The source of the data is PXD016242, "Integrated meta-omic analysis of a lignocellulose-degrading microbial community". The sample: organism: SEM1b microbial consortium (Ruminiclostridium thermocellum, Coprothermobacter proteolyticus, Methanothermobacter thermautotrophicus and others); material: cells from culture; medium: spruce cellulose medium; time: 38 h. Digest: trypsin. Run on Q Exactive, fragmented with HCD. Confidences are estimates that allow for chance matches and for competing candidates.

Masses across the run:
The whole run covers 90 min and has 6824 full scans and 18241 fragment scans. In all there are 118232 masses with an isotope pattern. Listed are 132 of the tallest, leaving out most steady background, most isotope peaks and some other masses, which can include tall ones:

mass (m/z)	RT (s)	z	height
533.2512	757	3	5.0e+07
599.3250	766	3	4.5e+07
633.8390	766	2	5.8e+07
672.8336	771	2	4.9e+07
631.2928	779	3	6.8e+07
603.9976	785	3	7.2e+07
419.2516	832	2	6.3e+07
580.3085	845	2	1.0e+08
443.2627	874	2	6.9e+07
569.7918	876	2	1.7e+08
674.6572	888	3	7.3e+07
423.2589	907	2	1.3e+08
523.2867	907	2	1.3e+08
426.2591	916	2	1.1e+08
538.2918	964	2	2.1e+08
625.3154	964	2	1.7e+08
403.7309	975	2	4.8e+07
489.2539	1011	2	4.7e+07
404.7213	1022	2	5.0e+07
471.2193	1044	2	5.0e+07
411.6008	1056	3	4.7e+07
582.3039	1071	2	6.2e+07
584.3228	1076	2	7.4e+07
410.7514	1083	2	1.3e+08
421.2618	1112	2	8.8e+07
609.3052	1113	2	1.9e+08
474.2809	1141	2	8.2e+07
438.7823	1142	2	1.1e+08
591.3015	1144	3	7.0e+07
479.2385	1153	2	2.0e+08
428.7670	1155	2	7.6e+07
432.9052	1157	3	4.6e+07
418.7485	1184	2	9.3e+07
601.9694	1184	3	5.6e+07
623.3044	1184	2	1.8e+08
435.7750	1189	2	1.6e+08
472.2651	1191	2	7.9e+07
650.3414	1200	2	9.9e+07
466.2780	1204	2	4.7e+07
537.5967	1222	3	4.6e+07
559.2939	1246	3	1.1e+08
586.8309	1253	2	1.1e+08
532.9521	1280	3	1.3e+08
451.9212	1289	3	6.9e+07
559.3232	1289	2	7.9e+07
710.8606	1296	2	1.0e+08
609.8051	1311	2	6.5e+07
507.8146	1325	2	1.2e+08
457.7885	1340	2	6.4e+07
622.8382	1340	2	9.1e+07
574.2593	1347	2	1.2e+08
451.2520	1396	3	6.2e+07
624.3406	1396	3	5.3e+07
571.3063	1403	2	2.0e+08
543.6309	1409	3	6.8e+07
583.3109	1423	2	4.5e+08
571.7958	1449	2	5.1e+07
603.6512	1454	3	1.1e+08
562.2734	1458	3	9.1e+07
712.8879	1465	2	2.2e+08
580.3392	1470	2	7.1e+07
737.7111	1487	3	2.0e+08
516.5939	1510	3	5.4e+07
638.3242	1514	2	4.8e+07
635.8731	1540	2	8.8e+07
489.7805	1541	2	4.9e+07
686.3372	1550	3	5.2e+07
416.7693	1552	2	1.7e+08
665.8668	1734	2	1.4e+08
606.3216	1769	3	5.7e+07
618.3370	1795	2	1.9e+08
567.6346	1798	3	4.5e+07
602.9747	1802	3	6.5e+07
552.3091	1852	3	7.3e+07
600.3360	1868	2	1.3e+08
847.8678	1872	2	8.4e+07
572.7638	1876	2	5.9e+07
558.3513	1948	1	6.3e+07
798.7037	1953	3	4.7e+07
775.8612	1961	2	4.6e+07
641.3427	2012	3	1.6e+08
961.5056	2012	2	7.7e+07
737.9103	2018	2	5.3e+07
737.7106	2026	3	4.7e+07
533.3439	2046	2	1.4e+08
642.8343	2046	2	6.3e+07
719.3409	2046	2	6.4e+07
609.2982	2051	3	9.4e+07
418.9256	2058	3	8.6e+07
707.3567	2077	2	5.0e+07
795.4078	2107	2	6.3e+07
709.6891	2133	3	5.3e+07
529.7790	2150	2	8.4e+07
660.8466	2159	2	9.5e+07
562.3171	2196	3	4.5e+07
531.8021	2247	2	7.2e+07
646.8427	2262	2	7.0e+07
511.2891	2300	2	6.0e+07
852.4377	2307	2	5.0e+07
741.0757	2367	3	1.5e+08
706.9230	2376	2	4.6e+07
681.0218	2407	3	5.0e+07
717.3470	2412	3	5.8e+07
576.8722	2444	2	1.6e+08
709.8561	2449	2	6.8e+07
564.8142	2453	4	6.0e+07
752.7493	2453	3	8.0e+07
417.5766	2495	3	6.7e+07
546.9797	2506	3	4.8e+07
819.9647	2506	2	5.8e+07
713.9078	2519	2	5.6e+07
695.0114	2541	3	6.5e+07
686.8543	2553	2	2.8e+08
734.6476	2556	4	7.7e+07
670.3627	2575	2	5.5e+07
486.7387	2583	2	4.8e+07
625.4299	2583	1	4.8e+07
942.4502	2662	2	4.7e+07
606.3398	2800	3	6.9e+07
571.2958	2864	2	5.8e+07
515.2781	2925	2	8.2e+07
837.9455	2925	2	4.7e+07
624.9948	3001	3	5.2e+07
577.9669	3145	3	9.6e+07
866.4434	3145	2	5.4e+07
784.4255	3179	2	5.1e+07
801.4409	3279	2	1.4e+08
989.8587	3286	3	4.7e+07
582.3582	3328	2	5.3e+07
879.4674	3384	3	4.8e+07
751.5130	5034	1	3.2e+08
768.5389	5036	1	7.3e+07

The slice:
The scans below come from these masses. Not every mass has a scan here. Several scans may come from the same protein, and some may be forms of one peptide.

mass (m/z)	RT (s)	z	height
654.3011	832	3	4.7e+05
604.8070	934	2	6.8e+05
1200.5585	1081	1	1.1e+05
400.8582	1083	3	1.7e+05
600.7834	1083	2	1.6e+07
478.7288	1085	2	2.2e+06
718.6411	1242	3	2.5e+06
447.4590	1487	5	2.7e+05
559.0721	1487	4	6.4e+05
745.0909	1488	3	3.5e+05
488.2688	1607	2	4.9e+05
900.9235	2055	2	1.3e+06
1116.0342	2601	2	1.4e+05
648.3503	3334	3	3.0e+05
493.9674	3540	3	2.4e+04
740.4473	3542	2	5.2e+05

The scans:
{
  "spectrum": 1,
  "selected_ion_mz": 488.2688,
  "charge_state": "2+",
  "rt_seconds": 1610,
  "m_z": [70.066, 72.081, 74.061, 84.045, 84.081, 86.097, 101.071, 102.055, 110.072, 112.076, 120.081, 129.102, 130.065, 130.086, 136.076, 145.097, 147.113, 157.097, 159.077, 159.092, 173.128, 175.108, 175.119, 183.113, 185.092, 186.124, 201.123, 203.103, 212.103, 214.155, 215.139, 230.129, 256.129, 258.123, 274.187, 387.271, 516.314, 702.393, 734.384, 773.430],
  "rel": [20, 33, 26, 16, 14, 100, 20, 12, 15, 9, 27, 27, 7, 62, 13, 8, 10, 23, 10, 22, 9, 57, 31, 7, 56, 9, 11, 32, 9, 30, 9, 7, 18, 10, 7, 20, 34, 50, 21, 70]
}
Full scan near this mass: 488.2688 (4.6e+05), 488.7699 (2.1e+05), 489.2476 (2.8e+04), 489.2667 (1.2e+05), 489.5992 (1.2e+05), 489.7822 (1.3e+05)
Ions assigned: 175.119 y(1); 274.187 y(2); 387.271 y(3); 516.314 y(4); 702.393 y(5); 773.430 y(6); 203.103 b(2); 185.092 b(2)-H2O; 256.129 b(3)-H2O; 74.061 a(1); 175.108 a(2); 230.129 internal-AW-CO; 258.123 internal-AW; 72.081 immonium V; 84.045 immonium E-H2O; 86.097 immonium L/I; 102.055 immonium E; 159.092 immonium W
Candidate: TTAWELVR (0.99)

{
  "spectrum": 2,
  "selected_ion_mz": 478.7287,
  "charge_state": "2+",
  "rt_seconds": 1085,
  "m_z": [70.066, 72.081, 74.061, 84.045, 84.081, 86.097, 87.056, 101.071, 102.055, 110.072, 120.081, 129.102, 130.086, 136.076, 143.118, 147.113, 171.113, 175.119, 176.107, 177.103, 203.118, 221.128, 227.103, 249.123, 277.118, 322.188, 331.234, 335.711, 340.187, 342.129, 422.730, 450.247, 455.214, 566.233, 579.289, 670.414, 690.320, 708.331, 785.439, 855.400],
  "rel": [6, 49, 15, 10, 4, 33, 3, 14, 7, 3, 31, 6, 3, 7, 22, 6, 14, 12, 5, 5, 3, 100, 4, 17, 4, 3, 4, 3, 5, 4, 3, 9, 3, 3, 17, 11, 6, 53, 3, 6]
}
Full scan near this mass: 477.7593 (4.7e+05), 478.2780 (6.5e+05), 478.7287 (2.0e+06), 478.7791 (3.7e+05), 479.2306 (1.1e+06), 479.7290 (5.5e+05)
Ions assigned: none made
Candidate: none found

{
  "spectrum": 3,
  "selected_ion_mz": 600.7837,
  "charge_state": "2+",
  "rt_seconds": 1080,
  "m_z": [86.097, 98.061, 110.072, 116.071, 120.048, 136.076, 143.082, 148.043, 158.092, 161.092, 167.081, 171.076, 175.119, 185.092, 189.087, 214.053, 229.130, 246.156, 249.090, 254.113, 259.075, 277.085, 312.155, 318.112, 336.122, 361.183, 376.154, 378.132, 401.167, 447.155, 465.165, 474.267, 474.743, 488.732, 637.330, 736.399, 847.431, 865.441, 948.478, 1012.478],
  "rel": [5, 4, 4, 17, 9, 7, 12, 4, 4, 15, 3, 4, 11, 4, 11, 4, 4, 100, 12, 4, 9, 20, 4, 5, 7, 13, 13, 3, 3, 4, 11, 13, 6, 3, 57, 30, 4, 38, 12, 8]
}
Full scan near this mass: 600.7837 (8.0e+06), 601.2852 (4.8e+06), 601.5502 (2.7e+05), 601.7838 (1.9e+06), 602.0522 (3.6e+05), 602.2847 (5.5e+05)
Ions assigned: 175.119 y(1); 246.156 y(2); 361.183 y(3); 474.267 y(4); 637.330 y(5); 736.399 y(6); 865.441 y(7); 1012.478 y(8); 189.087 b(2); 336.122 b(3); 465.165 b(4); 158.092 y(1)-NH3; 229.130 y(2)-NH3; 847.431 y(7)-H2O; 948.478 y(8)-CH4SO; 171.076 b(2)-H2O; 318.112 b(3)-H2O; 401.167 b(4)-CH4SO; 447.155 b(4)-H2O; 161.092 a(2); 249.090 internal-TM[Oxidation]; 259.075 internal-M[Oxidation]E-H2O; 277.085 internal-M[Oxidation]E; 376.154 internal-M[Oxidation]EV; 378.132 internal-TM[Oxidation]E; 86.097 immonium L/I; 136.076 immonium Y
Candidate: STM[Oxidation]EVYLDAR (0.99)

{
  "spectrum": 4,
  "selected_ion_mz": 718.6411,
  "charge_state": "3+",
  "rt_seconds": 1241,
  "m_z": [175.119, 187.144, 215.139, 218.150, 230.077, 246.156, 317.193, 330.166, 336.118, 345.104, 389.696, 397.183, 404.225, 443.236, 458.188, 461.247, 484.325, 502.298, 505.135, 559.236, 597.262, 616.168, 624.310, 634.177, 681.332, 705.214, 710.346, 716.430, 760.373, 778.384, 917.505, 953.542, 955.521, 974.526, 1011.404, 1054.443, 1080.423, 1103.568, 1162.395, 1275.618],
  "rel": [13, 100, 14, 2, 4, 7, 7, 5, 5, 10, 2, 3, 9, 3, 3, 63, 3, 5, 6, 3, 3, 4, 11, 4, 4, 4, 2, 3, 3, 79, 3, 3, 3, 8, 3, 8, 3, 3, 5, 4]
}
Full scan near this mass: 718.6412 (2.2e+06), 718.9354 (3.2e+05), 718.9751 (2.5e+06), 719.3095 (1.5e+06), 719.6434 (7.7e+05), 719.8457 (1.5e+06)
Ions assigned: 175.119 y(1); 246.156 y(2); 317.193 y(3); 404.225 y(4); 461.247 y(5); 624.310 y(6); 681.332 y(7); 778.384 y(8); 389.696 y(8)++; 215.139 b(2); 330.166 b(3); 559.236 b(5); 443.236 y(5)-H2O; 760.373 y(8)-H2O; 187.144 a(2); 230.077 internal-DN; 345.104 internal-DND; 458.188 internal-IDND; 505.135 internal-TDHC[Trioxidation]
Candidate: TIDNDLAETDHC[Trioxidation]PGYGSAAR (0.80)

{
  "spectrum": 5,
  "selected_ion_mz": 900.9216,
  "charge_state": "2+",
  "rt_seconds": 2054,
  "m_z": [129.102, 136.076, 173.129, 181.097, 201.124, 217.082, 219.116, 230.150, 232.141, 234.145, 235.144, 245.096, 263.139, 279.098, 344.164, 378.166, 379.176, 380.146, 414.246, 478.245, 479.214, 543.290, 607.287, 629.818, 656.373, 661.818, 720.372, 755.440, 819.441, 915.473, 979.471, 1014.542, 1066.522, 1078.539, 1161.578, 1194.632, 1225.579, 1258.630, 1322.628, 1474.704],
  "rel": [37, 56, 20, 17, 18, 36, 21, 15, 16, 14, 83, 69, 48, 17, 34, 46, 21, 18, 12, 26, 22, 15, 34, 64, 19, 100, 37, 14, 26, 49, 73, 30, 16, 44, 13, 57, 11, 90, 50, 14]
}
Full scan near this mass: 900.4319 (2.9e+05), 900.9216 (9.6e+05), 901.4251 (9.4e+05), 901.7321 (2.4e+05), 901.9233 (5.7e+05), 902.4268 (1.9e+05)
Ions assigned: 232.141 y(2); 379.176 y(3); 478.245 y(4); 607.287 y(5); 720.372 y(6); 819.441 y(7); 979.471 y(8); 1078.539 y(9); 1225.579 y(10); 1322.628 y(11); 661.818 y(11)++; 263.139 b(2); 378.166 b(3); 479.214 b(4); 414.246 y(4)-CH4SO; 543.290 y(5)-CH4SO; 656.373 y(6)-CH4SO; 755.440 y(7)-CH4SO; 915.473 y(8)-CH4SO; 1014.542 y(9)-CH4SO; 1161.578 y(10)-CH4SO; 1258.630 y(11)-CH4SO; 629.818 y(11)-CH4SO++; 1474.704 y(13)-CH4SO; 235.144 a(2); 217.082 internal-DT; 245.096 internal-PM[Oxidation]; 279.098 internal-YD; 344.164 internal-PM[Oxidation]V; 380.146 internal-YDT; 136.076 immonium Y
Candidate: VYDTPM[Oxidation]VC[Carbamidomethyl]VLEVM[Oxidation]GR (0.99)

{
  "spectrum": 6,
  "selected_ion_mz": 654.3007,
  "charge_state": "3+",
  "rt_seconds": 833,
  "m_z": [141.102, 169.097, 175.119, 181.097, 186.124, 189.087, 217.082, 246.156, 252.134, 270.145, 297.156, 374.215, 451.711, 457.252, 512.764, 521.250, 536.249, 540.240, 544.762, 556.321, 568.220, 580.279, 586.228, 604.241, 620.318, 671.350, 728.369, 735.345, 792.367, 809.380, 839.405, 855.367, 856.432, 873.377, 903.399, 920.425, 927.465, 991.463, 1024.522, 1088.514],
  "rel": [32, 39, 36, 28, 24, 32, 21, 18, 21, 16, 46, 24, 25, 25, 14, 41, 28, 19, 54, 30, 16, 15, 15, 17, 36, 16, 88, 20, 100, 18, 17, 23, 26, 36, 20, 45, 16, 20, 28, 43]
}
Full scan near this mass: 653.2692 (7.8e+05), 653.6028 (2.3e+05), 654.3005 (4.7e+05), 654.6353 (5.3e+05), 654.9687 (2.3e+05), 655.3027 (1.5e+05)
Ions assigned: none made
Candidate: unidentified

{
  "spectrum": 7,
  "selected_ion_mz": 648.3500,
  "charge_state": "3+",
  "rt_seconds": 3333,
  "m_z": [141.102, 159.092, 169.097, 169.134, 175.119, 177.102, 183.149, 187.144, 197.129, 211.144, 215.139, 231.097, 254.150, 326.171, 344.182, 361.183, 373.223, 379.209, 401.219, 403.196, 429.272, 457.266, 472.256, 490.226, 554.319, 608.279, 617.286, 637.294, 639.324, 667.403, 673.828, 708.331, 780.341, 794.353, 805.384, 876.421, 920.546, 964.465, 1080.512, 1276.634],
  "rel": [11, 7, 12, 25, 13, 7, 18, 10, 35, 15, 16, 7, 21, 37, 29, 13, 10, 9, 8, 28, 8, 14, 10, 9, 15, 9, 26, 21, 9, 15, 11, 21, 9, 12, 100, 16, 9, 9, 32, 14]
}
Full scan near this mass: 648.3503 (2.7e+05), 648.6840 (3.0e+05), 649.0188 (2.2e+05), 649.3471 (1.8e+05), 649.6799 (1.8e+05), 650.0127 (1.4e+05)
Ions assigned: 175.119 y(1); 361.183 y(3); 490.226 y(4); 637.294 y(5); 708.331 y(6); 805.384 y(7); 403.196 y(7)++; 876.421 y(8); 1080.512 y(10); 1276.634 y(12); 215.139 b(2); 344.182 b(3); 457.266 b(4); 554.319 b(5); 667.403 b(6); 920.546 b(9); 197.129 b(2)-H2O; 326.171 b(3)-H2O; 187.144 a(2); 429.272 a(4); 141.102 internal-AP-CO; 169.097 internal-AP; 183.149 internal-IP-CO; 211.144 internal-IP; 231.097 internal-TE; 254.150 internal-PVG; 401.219 internal-PVGF; 472.256 internal-PVGFA
Candidate: ITEIPIPVGFAPAFEGER (0.99)

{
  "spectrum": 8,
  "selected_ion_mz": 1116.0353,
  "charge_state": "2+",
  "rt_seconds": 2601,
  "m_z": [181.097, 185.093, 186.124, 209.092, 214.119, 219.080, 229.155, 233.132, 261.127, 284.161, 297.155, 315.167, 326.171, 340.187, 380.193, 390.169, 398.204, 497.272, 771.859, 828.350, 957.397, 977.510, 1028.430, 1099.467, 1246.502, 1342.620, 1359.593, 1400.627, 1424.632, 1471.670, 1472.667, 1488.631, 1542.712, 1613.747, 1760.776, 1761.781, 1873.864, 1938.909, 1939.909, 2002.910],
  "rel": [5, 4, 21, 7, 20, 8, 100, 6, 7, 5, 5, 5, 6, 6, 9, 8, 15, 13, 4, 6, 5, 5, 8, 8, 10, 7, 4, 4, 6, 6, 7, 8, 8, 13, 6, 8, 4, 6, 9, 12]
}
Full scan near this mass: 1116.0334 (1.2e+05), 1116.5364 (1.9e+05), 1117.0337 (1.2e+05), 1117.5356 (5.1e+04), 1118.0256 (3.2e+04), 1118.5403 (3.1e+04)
Ions assigned: 229.155 y(2); 214.119 b(2); 315.167 b(3); 977.510 b(9); 1342.620 b(12); 1471.670 b(13); 1542.712 b(14); 771.859 b(14)++; 1613.747 b(15); 1760.776 b(16); 1873.864 b(17); 2002.910 b(18); 340.187 y(3)-H2O; 297.155 b(3)-H2O; 398.204 b(4)-H2O; 497.272 b(5)-H2O; 1938.909 b(18)-CH4SO; 186.124 a(2); 219.080 internal-AM[Oxidation]; 233.132 internal-M[Oxidation]I-CO; 261.127 internal-M[Oxidation]I; 390.169 internal-M[Oxidation]IE; 1472.667 b(13) M+1; 1761.781 b(16) M+1; 1939.909 b(18)-CH4SO M+1
Candidate: NVTTVPDHLSYDEAAM[Oxidation]IEPL (0.99)

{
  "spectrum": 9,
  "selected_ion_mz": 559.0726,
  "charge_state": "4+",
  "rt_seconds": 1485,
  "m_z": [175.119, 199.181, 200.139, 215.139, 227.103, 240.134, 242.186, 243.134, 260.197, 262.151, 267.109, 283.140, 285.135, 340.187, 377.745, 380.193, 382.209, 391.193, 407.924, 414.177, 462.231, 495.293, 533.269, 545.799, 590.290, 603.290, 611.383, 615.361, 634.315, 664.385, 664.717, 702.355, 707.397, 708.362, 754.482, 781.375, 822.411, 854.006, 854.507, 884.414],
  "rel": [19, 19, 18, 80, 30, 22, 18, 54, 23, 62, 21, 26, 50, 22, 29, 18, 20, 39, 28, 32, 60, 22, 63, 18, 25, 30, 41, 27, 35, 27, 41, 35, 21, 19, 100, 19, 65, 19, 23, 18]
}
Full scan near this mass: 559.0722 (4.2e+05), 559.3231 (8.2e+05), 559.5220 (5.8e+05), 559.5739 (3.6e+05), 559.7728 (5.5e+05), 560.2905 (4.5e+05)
Ions assigned: 260.197 y(2); 754.482 y(7); 377.745 y(7)++; 611.383 y(11)++; 407.924 y(11)+++; 854.006 y(15)++; 615.361 y(16)+++; 664.385 y(17)+++; 707.397 y(18)+++; 243.134 b(2); 884.414 b(7); 242.186 y(2)-H2O; 215.139 a(2); 283.140 internal-PGQ; 340.187 internal-PEL; 382.209 internal-PGQV; 414.177 internal-EFH; 495.293 internal-PGQVL; 664.717 y(17)+++ M+1; 854.507 y(15)++ M+1
Candidate: IEFHEVEKPELKPGQVLIK (0.90)

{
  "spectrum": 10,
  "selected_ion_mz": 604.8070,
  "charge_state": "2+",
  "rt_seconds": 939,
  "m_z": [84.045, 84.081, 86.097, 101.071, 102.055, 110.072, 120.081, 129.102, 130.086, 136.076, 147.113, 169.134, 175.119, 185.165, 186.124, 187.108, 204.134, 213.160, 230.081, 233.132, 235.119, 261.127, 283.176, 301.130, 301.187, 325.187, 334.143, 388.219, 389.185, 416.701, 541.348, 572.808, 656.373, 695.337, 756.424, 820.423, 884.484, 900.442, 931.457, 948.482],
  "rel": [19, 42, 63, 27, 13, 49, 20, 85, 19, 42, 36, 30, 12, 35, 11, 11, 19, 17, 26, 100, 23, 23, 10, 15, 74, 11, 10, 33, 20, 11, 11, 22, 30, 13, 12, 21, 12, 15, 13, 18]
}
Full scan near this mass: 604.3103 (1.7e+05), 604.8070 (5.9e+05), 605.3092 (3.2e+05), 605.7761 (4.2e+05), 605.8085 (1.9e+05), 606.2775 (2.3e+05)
Ions assigned: 147.113 y(1); 204.134 y(2); 301.187 y(3); 388.219 y(4); 820.423 y(8); 948.482 y(9); 261.127 b(2); 389.185 b(3); 129.102 y(1)-H2O; 130.086 y(1)-NH3; 186.124 y(2)-H2O; 187.108 y(2)-NH3; 283.176 y(3)-H2O; 756.424 y(8)-CH4SO; 884.484 y(9)-CH4SO; 931.457 y(9)-NH3; 325.187 b(3)-CH4SO; 233.132 a(2); 572.808 parent-CH4SO++; 334.143 internal-SVM[Oxidation]; 84.045 immonium Q-NH3; 84.081 immonium K-NH3; 86.097 immonium L/I; 101.071 immonium Q
Candidate: M[Oxidation]LQSVM[Oxidation]VSPGK (0.99)

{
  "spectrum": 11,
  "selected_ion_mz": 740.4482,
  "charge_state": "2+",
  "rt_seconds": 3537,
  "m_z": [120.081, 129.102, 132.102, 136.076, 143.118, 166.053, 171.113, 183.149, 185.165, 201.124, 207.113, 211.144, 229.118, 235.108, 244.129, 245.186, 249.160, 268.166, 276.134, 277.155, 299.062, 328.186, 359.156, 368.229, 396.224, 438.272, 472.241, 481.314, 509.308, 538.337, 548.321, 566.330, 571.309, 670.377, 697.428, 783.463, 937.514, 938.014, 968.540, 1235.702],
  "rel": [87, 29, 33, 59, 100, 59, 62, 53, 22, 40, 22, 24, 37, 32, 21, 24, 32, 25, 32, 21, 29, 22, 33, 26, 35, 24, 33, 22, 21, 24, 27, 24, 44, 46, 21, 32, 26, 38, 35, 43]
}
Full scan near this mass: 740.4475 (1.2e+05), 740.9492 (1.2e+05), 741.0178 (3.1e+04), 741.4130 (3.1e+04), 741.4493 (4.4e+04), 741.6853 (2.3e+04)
Ions assigned: 132.102 y(1); 245.186 y(2); 697.428 y(8); 244.129 b(2); 359.156 b(3); 472.241 b(4); 571.309 b(5); 670.377 b(6); 783.463 b(7); 968.540 b(10); 1235.702 b(13); 268.166 internal-GPI; 328.186 internal-DIV
Candidate: DKDIVVIGAGPIGIL (0.99)

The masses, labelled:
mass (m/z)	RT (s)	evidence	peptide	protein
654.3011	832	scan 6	no label	-
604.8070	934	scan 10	M[Oxidation]LQSVM[Oxidation]VSPGK	Alcohol dehydrogenase GroES domain protein (A3DCE7)
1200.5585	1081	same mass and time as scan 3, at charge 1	STM[Oxidation]EVYLDAR	pfp
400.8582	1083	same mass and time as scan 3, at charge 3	STM[Oxidation]EVYLDAR	pfp
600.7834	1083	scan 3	STM[Oxidation]EVYLDAR	pfp
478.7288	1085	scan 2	no label	-
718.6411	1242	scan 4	TIDNDLAETDHC[Trioxidation]PGYGSAAR (uncertain)	pfp, if the peptide is right
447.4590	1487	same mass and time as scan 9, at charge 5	IEFHEVEKPELKPGQVLIK	Alcohol dehydrogenase GroES domain protein (A3DCE7)
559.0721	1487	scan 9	IEFHEVEKPELKPGQVLIK	Alcohol dehydrogenase GroES domain protein (A3DCE7)
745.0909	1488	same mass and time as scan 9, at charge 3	IEFHEVEKPELKPGQVLIK	Alcohol dehydrogenase GroES domain protein (A3DCE7)
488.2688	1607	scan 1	TTAWELVR	CO-methylating acetyl-CoA synthase (F4LVQ2)
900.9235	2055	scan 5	VYDTPM[Oxidation]VC[Carbamidomethyl]VLEVM[Oxidation]GR	pfp
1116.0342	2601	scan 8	NVTTVPDHLSYDEAAM[Oxidation]IEPL	Alcohol dehydrogenase GroES domain protein (A3DCE7)
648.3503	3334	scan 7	ITEIPIPVGFAPAFEGER	CO-methylating acetyl-CoA synthase (F4LVQ2)
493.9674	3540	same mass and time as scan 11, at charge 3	DKDIVVIGAGPIGIL	Alcohol dehydrogenase GroES domain protein (A3DCE7)
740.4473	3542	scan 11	DKDIVVIGAGPIGIL	Alcohol dehydrogenase GroES domain protein (A3DCE7)

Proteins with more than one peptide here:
- Scans 1 and 7: 2 peptides of CO-methylating acetyl-CoA synthase (TEPIRE1_0613, F4LVQ2, Tepidanaerobacter acetatoxydans). These scans cover residues 292-309 and 324-331 of its 707 residues.
- Scans 3 and 5: 2 peptides of Pyrophosphate--fructose 6-phosphate 1-phosphotransferase (pfp, L7VQ55, Thermoclostridium stercorarium). These scans cover residues 167-191 of its 416 residues. Scan 4 may belong here too.
- Scans 8, 9, 10 and 11: 4 peptides of Alcohol dehydrogenase GroES domain protein (Cthe_0388, A3DCE7, Acetivibrio thermocellus). These scans cover residues 1-30, 127-146 and 161-175 of its 344 residues.